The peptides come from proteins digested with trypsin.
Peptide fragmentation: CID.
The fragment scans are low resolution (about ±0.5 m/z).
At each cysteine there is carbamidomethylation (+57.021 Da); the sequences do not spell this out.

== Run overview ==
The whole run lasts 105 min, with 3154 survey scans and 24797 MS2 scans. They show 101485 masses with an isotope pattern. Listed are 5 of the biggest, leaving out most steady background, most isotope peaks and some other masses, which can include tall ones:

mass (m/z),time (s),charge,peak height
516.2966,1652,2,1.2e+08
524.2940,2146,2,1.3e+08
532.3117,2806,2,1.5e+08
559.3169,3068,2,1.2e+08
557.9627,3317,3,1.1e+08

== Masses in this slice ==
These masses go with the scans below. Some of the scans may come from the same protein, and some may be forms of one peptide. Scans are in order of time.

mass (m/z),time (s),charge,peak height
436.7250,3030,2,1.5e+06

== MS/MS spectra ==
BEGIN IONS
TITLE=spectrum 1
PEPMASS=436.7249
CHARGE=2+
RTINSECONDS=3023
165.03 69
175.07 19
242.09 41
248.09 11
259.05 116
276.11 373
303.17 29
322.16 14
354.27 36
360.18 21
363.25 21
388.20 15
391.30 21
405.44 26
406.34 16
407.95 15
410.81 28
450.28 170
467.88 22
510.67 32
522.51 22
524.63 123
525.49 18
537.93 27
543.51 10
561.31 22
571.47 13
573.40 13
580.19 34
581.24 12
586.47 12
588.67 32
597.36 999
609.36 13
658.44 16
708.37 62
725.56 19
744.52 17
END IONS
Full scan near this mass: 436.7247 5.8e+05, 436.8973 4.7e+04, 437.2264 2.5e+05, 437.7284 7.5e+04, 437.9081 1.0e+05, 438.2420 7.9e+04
Assignment: QFSPHTR
Posterior probability: 0.85
Peaks accounted for: y5 (597.36) | y2 or b2 (276.11) | b2-NH3 or y2-NH3 (259.05) | b3 (363.25)

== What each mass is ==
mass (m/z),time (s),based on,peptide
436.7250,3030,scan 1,QFSPHTR